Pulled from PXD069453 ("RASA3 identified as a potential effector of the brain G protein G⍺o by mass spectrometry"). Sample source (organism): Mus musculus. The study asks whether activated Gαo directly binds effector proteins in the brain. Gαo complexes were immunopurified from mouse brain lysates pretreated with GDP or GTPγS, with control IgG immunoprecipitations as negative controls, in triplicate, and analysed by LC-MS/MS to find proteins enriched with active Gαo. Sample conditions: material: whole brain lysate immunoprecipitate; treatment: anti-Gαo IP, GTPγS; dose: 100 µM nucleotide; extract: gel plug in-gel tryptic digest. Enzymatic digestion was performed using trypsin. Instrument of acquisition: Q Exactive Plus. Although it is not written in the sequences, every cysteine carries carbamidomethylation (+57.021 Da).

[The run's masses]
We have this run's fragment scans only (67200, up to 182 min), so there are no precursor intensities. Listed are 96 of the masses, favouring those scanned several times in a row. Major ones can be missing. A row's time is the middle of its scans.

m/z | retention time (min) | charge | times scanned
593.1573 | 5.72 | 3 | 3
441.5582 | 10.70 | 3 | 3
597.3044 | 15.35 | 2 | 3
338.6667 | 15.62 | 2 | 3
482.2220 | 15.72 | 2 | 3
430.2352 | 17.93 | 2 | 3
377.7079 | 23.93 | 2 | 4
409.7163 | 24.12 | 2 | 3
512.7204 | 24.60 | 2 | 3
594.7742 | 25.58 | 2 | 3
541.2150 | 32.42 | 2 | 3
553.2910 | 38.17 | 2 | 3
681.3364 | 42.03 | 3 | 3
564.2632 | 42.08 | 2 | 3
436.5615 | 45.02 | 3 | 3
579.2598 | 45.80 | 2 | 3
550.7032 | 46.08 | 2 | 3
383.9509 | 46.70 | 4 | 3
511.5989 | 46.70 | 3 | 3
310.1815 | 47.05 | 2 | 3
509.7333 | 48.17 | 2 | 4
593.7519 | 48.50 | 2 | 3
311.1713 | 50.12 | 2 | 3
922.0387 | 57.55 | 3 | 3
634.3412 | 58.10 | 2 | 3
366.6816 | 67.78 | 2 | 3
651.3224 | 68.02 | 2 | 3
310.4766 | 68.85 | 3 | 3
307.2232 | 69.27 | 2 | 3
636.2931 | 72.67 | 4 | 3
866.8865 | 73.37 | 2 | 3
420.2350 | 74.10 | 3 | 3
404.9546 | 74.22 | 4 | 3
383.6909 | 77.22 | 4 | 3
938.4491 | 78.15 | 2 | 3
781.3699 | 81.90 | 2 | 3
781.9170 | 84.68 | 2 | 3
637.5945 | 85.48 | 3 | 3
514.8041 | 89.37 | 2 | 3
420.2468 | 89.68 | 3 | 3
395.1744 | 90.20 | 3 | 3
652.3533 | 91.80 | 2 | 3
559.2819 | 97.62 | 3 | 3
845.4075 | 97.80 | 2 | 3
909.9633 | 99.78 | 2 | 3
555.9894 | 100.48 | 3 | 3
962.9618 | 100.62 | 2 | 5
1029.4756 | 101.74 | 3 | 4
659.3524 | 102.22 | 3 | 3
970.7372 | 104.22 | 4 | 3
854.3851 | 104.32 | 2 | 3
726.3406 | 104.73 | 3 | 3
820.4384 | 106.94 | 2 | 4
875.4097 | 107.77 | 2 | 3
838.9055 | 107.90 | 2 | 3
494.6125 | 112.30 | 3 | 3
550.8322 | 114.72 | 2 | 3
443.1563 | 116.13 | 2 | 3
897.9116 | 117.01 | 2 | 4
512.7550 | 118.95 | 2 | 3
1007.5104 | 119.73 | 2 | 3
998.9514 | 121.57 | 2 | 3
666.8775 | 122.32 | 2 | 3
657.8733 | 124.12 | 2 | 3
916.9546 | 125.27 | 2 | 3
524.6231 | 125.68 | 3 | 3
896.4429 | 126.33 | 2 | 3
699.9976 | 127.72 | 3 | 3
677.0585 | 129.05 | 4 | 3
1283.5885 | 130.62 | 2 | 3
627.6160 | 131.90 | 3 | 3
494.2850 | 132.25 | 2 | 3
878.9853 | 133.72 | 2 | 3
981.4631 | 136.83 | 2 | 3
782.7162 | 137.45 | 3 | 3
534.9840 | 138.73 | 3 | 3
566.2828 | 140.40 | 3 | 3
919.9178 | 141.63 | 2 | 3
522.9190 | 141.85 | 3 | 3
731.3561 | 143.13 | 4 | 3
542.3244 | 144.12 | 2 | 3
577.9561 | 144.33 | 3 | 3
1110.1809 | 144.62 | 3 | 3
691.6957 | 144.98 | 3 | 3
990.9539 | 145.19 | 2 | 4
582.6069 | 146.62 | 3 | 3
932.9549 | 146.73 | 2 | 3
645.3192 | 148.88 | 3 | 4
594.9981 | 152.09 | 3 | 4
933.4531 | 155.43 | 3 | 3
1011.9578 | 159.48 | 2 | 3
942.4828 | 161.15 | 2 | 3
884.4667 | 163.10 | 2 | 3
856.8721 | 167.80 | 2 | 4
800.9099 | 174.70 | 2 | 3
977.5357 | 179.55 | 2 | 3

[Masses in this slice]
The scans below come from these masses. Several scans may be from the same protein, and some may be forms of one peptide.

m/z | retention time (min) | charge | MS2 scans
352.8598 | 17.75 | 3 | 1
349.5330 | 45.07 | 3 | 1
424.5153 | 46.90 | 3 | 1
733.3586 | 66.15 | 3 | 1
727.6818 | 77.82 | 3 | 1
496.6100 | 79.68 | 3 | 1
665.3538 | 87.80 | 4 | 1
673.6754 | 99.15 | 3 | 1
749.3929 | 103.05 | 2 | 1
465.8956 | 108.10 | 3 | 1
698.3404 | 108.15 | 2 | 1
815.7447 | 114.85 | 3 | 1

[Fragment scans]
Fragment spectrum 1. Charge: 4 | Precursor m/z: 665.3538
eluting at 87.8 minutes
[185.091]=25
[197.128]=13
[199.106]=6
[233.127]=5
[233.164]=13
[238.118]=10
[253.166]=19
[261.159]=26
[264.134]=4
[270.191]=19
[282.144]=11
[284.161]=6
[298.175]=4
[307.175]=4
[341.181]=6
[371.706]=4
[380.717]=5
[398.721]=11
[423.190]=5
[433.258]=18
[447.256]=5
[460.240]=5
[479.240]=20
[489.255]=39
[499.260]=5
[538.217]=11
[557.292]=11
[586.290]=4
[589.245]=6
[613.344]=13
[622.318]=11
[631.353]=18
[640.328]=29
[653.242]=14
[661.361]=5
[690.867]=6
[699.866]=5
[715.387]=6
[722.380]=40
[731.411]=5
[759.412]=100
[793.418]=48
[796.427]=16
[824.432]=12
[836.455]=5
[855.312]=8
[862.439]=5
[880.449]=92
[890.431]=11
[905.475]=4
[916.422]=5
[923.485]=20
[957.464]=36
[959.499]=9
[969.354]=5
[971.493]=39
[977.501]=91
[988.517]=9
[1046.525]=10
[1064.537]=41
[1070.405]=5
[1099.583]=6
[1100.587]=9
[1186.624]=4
Annotated peaks: 185.09 (SP internal); 197.13 (PV internal); 199.11 (PT internal); 253.17 (b2-NH3); 270.19 (b2); 284.16 (PVS internal); 298.18 (TPV internal); 307.18 (b5-H2O++); 341.18 (PDK internal); 433.26 (b3); 489.26 (y9++); 499.26 (b13+++); 557.29 (y21++++); 613.34 (b5-H2O); 622.32 (y12-NH3++); 631.35 (b5); 640.33 (PDKPTT internal); 690.87 (b12-H2O++); 699.87 (b12++); 722.38 (y6); 759.41 (b6); 793.42 (y7); 862.44 (y8-H2O); 880.45 (y8); 959.50 (y9-H2O); 971.49 (b8); 977.50 (y9); 1046.53 (y10-H2O); 1064.54 (y10); 1099.58 (b9)
Hits:
  LRYPTQPDKPTTPVSPSASRPSLY - 0.99
From: Protein phosphatase 1 regulatory subunit 12B (Ppp1r12b, Q8BG95)

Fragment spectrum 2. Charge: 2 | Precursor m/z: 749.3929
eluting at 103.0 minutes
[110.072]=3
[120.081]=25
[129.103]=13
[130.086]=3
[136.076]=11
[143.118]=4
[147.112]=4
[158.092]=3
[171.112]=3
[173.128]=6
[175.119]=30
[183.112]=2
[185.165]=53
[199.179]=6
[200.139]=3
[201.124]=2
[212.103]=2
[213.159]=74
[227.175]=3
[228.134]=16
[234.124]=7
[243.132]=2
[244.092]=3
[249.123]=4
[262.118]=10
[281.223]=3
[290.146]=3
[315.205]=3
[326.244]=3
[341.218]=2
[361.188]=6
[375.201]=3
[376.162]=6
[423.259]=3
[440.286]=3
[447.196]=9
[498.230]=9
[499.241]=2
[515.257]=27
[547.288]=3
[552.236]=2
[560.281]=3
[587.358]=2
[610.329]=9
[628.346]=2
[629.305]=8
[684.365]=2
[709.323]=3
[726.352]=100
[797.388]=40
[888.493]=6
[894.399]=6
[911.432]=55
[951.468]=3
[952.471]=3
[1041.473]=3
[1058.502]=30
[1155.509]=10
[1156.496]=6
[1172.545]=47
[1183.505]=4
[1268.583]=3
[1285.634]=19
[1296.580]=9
Annotated peaks: 120.08 (immonium F); 158.09 (y1-NH3); 175.12 (y1); 185.17 (a2); 199.18 (LI-CO internal); 200.14 (IN-CO internal); 212.10 (PN internal); 213.16 (b2); 227.18 (LI internal); 228.13 (IN internal); 234.12 (NF-CO internal); 244.09 (QD internal); 262.12 (NF internal); 290.15 (y2); 326.24 (b3); 341.22 (LIN internal); 375.20 (INF internal); 376.16 (NFN internal); 423.26 (b4-NH3); 440.29 (b4); 447.20 (NFNA internal); 498.23 (y4-NH3); 515.26 (y4); 587.36 (b5); 629.31 (y5); 684.37 (b6-NH3); 709.32 (y6-NH3); 726.35 (y6); 797.39 (y7); 894.40 (y8-NH3); 911.43 (y8); 1041.47 (y9-NH3); 1058.50 (y9); 1155.51 (y10-NH3); 1172.55 (y10); 1285.63 (y11)
Hits:
  VLINFNAPNPQDR - 0.99
From: IQ motif and SEC7 domain-containing protein 1 (Iqsec1, Q8R0S2)

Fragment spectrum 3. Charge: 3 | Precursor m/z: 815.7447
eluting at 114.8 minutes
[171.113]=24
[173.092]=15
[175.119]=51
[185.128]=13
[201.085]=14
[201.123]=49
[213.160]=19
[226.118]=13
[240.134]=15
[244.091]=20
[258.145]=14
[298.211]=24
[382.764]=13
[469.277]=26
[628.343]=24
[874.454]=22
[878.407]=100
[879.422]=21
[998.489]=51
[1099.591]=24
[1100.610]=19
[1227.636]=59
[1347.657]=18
Annotated peaks: none
Hits: no reliable match

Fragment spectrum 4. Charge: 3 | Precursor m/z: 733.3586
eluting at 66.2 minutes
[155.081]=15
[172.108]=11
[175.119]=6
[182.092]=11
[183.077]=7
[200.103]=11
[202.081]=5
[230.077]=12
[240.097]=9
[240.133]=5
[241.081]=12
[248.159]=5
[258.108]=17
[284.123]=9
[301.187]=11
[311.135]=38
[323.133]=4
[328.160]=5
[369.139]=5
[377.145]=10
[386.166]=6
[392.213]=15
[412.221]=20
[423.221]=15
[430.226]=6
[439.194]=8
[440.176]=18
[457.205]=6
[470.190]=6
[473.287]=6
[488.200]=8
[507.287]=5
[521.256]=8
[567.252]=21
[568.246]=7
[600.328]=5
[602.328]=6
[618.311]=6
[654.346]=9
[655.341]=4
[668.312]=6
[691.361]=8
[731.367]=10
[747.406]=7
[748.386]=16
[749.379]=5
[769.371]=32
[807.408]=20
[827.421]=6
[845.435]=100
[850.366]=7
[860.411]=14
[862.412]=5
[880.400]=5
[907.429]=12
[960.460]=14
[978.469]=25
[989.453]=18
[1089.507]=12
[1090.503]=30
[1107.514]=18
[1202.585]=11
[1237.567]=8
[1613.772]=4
Annotated peaks: 155.08 (PG internal); 172.11 (a2); 182.09 (b2-H2O); 183.08 (b2-NH3); 200.10 (b2); 240.10 (QE-H2O internal); 248.16 (y2); 258.11 (QE internal); 284.12 (PGE internal); 311.14 (b3-NH3); 328.16 (b3); 386.17 (QEQ internal); 392.21 (y4); 412.22 (PGEK internal); 423.22 (y9++); 439.19 (b4-H2O); 440.18 (b4-NH3); 457.21 (b4); 521.26 (y5); 567.25 (b5-H2O); 568.25 (b5-NH3); 654.35 (PGEKLE internal); 668.31 (b12-H2O++); 691.36 (y7); 731.37 (y8-NH3); 748.39 (y8); 807.41 (y16++); 827.42 (y9-H2O); 845.44 (y9); 850.37 (b8-H2O); 862.41 (y17-H2O++); 960.46 (y10); 978.47 (b9-H2O); 1089.51 (y11); 1202.59 (y12); 1613.77 (y16)
Hits:
  QAQEQPGEKLEDPGGLEGSTK - 0.99
From: Protein phosphatase 1 regulatory subunit 12B (Ppp1r12b, Q8BG95)
Another precursor seems to contribute: NDFTEEEEAQVR (2+), giving 175.12 (y1); 230.08 (b2); 377.15 (b3); 602.33 (y5); 860.41 (y7); 989.45 (y8); 1090.50 (y9); 1237.57 (y10)

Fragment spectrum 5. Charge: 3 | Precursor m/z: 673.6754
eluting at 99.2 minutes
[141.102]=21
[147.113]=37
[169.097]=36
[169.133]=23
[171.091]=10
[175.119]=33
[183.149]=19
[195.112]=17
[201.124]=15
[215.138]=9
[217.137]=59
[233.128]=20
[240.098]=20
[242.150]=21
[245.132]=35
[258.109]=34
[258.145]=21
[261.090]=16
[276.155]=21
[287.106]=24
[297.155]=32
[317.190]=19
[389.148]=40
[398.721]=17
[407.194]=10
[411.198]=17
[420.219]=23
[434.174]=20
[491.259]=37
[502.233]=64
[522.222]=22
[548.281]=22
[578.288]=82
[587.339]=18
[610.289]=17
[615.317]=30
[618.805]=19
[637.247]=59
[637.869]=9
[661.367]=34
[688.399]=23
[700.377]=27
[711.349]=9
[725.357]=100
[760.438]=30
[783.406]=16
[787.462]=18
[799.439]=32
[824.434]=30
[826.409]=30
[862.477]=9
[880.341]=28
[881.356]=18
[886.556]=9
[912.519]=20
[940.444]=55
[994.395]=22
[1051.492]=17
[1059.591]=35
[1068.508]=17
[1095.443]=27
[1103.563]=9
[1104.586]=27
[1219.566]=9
Annotated peaks: 175.12 (y1); 217.14 (a2); 245.13 (b2); 297.16 (PAQ internal); 389.15 (MEQ internal); 407.19 (TFSA internal); 411.20 (PAQN internal); 420.22 (y4); 491.26 (y5); 502.23 (b4); 578.29 (y6); 610.29 (y12-NH3++); 615.32 (b5); 618.81 (y12++); 725.36 (y7); 783.41 (b7); 826.41 (y8); 940.44 (y9); 1051.49 (y10-NH3); 1068.51 (y10); 1219.57 (y12-NH3)
Hits:
  IMEQIPAPAQNTFSASSAR - 0.90
From: Protein phosphatase 1 regulatory subunit 12B (Ppp1r12b, Q8BG95)

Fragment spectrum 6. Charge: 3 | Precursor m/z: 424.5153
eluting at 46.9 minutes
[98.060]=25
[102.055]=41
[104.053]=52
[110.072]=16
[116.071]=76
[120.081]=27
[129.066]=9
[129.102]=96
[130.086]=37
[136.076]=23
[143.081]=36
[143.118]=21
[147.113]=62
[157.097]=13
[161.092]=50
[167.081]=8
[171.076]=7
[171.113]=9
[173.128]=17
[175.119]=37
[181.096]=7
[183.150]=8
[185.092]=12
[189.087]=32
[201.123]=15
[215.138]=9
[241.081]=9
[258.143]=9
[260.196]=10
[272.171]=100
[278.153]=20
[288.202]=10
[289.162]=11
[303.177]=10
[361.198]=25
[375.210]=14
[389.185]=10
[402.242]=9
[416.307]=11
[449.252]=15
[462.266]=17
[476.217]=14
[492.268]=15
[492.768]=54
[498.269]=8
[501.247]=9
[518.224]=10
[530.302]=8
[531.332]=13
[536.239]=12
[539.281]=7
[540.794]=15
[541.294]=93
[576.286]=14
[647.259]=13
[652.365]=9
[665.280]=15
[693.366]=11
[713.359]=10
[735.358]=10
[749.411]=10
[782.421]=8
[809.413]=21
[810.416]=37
Annotated peaks: 102.06 (immonium E); 104.05 (immonium M); 129.10 (y1-H2O); 130.09 (y1-NH3); 147.11 (y1); 278.15 (y2); 389.19 (y3-H2O); 476.22 (b4); 518.22 (y4-H2O); 536.24 (y4); 665.28 (y5)
Hits:
  KMSEMEEEMK - 0.99
From: Protein phosphatase 1 regulatory subunit 12B (Ppp1r12b, Q8BG95)

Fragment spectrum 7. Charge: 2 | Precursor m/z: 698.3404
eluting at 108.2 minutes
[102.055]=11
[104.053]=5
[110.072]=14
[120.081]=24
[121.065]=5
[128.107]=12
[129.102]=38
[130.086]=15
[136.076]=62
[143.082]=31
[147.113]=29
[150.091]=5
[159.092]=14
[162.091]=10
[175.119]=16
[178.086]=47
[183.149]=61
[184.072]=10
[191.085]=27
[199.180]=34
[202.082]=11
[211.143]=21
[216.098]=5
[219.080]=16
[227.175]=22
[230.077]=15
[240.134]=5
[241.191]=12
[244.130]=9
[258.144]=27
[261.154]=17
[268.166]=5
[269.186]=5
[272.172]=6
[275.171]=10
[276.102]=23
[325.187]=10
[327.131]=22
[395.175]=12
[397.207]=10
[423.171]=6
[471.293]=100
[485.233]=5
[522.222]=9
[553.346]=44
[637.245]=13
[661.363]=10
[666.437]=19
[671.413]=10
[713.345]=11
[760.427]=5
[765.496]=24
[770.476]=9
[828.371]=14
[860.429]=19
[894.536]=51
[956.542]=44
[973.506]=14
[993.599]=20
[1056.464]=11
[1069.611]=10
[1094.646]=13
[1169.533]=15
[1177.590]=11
Annotated peaks: 104.05 (immonium M); 110.07 (immonium H); 120.08 (immonium F); 129.10 (y1-H2O); 130.09 (y1-NH3); 136.08 (immonium Y); 147.11 (y1); 191.09 (a2); 219.08 (b2); 258.14 (y2-NH3); 275.17 (y2); 276.10 (b3); 395.18 (a4); 423.17 (b4); 860.43 (y7); 973.51 (y8); 1177.59 (y10)
Hits:
  SMGFIGHYLDQK - 0.99
From: ATP-citrate synthase (Acly, Q91V92)

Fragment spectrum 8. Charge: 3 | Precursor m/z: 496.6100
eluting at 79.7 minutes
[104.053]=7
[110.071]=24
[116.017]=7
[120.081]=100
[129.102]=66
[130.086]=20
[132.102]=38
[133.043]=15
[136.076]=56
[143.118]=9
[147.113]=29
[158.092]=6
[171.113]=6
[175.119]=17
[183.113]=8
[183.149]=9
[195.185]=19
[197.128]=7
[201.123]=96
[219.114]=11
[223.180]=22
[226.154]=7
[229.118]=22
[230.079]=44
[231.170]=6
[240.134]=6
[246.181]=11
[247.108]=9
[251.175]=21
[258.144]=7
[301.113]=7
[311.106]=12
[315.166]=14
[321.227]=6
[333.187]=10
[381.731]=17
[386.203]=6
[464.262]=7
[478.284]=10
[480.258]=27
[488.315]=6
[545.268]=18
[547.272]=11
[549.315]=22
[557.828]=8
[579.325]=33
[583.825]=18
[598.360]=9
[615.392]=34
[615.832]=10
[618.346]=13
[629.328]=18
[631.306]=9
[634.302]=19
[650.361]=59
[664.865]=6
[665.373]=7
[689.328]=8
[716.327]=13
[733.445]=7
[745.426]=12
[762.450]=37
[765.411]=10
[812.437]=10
Annotated peaks: 110.07 (immonium H); 132.10 (y1); 133.04 (immonium C(cam)); 226.15 (b2); 231.17 (y2); 321.23 (b3-H2O); 464.26 (b9++); 549.32 (b11++); 629.33 (b12++); 733.45 (b7)
Hits:
  KPIGSLHHGLGCVL - 0.90
From: IQ motif and SEC7 domain-containing protein 1 (Iqsec1, Q8R0S2)

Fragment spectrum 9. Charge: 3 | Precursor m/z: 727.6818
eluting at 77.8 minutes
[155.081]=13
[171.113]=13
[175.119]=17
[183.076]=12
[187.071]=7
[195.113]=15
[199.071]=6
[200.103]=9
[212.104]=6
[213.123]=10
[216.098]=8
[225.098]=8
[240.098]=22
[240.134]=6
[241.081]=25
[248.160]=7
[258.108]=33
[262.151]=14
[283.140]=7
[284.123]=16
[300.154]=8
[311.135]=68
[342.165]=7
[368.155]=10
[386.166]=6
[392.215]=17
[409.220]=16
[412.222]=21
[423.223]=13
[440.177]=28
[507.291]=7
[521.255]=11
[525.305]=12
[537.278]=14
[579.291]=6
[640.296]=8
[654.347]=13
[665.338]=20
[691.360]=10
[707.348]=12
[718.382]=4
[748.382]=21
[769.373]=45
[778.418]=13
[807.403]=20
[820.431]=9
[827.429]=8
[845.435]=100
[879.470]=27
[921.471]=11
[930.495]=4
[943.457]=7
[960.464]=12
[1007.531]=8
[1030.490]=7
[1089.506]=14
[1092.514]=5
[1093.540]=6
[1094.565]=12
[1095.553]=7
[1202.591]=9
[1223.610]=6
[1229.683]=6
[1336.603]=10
Relative to scan 4, the neutral mass is about 17.03 Da lighter. Recurring here: scan 4's y7, y8, y9, y9++, y10, y11, y12 and y16++. Moved by the same mass: scan 4's b2 to 183.08, b3 to 311.14, b4 to 440.18.
Annotated peaks: 155.08 (a2); 171.11 (GL internal); 183.08 (b2); 187.07 (GE internal); 200.10 (AQ internal); 212.10 (PGG internal); 240.10 (QE-H2O internal); 248.16 (y2); 258.11 (QE internal); 283.14 (a3); 284.12 (PGE internal); 300.15 (GLE internal); 311.14 (b3); 368.16 (QEQ-H2O internal); 386.17 (QEQ internal); 392.22 (y4); 412.22 (PGEK internal); 423.22 (y9++); 440.18 (b4); 521.26 (y5); 525.31 (PGEKL internal); 654.35 (PGEKLE internal); 691.36 (y7); 748.38 (y8); 807.40 (y16++); 827.43 (y9-H2O); 845.44 (y9); 960.46 (y10); 1089.51 (y11); 1202.59 (y12); 1336.60 (b12)
Hits:
  [-17.0265]-QAQEQPGEKLEDPGGLEGSTK - 0.99
From: Protein phosphatase 1 regulatory subunit 12B (Ppp1r12b, Q8BG95)

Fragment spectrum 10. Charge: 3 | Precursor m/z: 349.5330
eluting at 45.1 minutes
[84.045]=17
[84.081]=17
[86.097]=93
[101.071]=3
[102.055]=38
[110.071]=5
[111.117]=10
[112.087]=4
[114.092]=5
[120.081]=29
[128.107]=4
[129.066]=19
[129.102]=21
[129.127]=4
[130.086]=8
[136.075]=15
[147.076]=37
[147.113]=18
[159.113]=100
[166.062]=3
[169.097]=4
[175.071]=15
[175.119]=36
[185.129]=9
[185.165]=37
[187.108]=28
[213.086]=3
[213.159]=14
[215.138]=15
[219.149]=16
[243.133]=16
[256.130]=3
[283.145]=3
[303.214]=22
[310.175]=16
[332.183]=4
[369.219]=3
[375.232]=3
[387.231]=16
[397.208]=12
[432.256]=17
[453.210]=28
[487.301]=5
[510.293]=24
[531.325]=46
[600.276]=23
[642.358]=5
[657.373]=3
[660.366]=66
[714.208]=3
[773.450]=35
Annotated peaks: 84.05 (immonium E-H2O); 84.08 (immonium K-NH3); 86.10 (immonium L/I); 102.06 (immonium E); 112.09 (immonium R-NH3); 147.08 (a2); 159.11 (SV-CO internal); 169.10 (SV-H2O internal); 175.07 (b2); 175.12 (y1); 185.17 (VL-CO internal); 187.11 (SV internal); 213.16 (VL internal); 215.14 (LE-CO internal); 243.13 (LE internal); 256.13 (b3-H2O); 303.21 (y2); 432.26 (y3); 531.33 (y4); 642.36 (y5-H2O); 660.37 (y5); 773.45 (y6)
Hits:
  SSVLEVEKR - 0.99
From: Protein phosphatase 1 regulatory subunit 12B (Ppp1r12b, Q8BG95)

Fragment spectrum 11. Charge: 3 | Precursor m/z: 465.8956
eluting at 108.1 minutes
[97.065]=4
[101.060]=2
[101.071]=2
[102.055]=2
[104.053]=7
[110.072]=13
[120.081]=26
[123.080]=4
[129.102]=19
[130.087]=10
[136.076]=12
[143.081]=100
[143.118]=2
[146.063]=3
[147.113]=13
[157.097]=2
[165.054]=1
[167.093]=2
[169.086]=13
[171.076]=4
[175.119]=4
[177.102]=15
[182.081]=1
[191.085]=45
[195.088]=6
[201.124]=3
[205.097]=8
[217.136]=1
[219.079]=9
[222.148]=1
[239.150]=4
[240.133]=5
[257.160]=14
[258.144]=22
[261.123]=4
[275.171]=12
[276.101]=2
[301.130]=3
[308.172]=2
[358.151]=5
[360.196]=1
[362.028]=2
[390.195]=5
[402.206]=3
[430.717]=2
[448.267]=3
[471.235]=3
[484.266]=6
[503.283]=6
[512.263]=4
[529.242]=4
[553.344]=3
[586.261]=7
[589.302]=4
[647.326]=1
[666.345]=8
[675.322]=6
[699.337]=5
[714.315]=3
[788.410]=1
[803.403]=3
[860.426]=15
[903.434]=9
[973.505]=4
The same neutral mass as scan 7, in a different charge state and at about the same time. Shared peaks include scan 7's b2, b3, y1, y2, y7 and y8.
Annotated peaks: 101.07 (immonium Q); 104.05 (immonium M); 110.07 (immonium H); 120.08 (immonium F); 129.10 (y1-H2O); 130.09 (y1-NH3); 136.08 (immonium Y); 147.11 (y1); 167.09 (GH-CO internal); 177.10 (GF-CO internal); 191.09 (a2); 195.09 (GH internal); 205.10 (GF internal); 219.08 (b2); 257.16 (y2-H2O); 258.14 (y2-NH3); 275.17 (y2); 276.10 (b3); 301.13 (HY internal); 308.17 (IGH internal); 358.15 (GHY internal); 390.20 (y3); 402.21 (y6++); 430.72 (y7++); 471.24 (IGHY internal); 503.28 (y4); 529.24 (HYLD internal); 589.30 (y10++); 666.35 (y5); 803.40 (y6); 860.43 (y7); 973.51 (y8)
Hits:
  SMGFIGHYLDQK - 0.99
From: ATP-citrate synthase (Acly, Q91V92)

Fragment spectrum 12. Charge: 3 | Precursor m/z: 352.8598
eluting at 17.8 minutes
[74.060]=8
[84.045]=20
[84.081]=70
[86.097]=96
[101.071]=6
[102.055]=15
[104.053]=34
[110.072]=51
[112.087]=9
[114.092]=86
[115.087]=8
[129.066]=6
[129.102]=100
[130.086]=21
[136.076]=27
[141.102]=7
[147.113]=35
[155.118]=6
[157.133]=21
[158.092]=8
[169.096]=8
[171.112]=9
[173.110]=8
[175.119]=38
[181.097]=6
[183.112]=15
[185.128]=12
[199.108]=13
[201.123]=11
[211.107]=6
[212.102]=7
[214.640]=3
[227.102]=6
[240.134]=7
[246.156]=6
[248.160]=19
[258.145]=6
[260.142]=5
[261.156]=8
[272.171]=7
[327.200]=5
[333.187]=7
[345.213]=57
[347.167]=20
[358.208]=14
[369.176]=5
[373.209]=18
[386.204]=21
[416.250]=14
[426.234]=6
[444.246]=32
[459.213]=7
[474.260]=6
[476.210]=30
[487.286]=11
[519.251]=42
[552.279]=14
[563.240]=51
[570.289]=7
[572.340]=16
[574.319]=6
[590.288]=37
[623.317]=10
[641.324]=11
Annotated peaks: 74.06 (y1++); 84.05 (immonium E-H2O); 84.08 (immonium K-NH3); 101.07 (immonium Q); 102.06 (immonium E); 129.10 (y1-H2O); 130.09 (y1-NH3); 147.11 (y1); 173.11 (y3++); 240.13 (b2-NH3); 248.16 (y2); 327.20 (y3-H2O); 345.21 (y3); 358.21 (a3); 369.18 (b3-NH3); 386.20 (b3); 416.25 (y4); 487.29 (y5); 552.28 (b5-H2O); 570.29 (b5); 574.32 (y6); 623.32 (b6-H2O); 641.32 (b6)
Hits:
  KQEPSAAPTK - 0.99
From: Protein phosphatase 1 regulatory subunit 12B (Ppp1r12b, Q8BG95)

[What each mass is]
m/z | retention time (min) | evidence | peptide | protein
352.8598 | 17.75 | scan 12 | KQEPSAAPTK | Ppp1r12b
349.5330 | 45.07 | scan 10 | SSVLEVEKR | Ppp1r12b
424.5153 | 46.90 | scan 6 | KMSEMEEEMK | Ppp1r12b
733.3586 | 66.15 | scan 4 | QAQEQPGEKLEDPGGLEGSTK | Ppp1r12b
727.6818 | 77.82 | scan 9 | [-17.0265]-QAQEQPGEKLEDPGGLEGSTK | Ppp1r12b
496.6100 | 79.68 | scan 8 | KPIGSLHHGLGCVL | Iqsec1
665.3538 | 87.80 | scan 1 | LRYPTQPDKPTTPVSPSASRPSLY | Ppp1r12b
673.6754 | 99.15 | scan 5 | IMEQIPAPAQNTFSASSAR | Ppp1r12b
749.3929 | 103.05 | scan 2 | VLINFNAPNPQDR | Iqsec1
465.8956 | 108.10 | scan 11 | SMGFIGHYLDQK | Acly
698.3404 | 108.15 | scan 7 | SMGFIGHYLDQK | Acly
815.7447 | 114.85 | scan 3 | unknown | -

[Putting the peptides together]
- Scans 1, 4, 5, 6, 9, 10 and 12: 6 peptides of Protein phosphatase 1 regulatory subunit 12B (Ppp1r12b, Q8BG95). These scans cover residues 399-417, 668-698, 715-738, 923-931 and 939-948 of its 976 residues.
- Scans 2 and 8: 2 peptides of IQ motif and SEC7 domain-containing protein 1 (Iqsec1, Q8R0S2). These scans cover residues 731-744 and 836-848 of its 961 residues.